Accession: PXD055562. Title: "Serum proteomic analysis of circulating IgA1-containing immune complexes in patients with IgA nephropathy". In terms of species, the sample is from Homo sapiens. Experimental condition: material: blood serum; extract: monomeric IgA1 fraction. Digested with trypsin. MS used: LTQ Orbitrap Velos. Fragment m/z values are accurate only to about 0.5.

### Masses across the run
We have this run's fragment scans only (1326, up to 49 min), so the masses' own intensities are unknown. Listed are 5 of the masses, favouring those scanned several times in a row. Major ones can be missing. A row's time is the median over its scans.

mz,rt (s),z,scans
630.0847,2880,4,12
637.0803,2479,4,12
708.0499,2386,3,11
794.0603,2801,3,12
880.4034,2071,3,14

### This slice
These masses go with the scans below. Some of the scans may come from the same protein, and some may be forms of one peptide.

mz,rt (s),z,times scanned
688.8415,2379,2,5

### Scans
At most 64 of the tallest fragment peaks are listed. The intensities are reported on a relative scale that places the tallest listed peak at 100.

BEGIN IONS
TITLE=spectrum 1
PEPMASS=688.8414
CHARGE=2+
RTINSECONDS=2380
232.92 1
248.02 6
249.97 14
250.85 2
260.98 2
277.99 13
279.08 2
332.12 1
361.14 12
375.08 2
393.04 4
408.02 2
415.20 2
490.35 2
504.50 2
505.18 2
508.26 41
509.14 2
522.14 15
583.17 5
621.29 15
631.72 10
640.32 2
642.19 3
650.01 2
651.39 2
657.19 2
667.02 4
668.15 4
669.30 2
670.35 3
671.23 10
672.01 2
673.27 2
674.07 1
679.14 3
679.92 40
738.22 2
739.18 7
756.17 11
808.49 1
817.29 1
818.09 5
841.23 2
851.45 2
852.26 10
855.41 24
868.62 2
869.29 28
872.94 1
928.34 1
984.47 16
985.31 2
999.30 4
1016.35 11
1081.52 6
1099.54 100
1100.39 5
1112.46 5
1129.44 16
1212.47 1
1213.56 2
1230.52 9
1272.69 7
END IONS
Peak identities: y9 at 1099.54; y4 at 508.26; parent-H2O++ at 679.92; b7 at 869.29; y7 at 855.41; y8 at 984.47; b9 at 1129.44; y5 at 621.29; b4 at 522.14; a2 at 249.97; b2 at 277.99; y3 at 361.14; b6 at 756.17; b8 at 1016.35; b7-NH3 at 852.26; y10++ at 631.72; b10 at 1230.52; b6-NH3 at 739.18; y2 at 248.02; y9-H2O at 1081.52; y9 isotope at 1100.39; b9-NH3 at 1112.46; b8-NH3 at 999.30; b5-NH3 at 668.15; b3 at 393.04; b5-H2O at 667.02; y4 isotope at 509.14; b6-H2O at 738.22; y4-H2O at 490.35; b5-NH3 isotope at 669.30; y8 isotope at 985.31
First choice: NYDEYAIFLTK
Reliability: 0.99
Alternatives: none
Source protein: Protein AMBP (AMBP, P02760)

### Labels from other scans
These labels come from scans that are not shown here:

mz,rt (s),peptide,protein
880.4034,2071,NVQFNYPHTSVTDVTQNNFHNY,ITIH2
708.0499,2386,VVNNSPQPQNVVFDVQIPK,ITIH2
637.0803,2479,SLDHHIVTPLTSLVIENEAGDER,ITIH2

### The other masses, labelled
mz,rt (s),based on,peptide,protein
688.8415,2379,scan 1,NYDEYAIFLTK,AMBP
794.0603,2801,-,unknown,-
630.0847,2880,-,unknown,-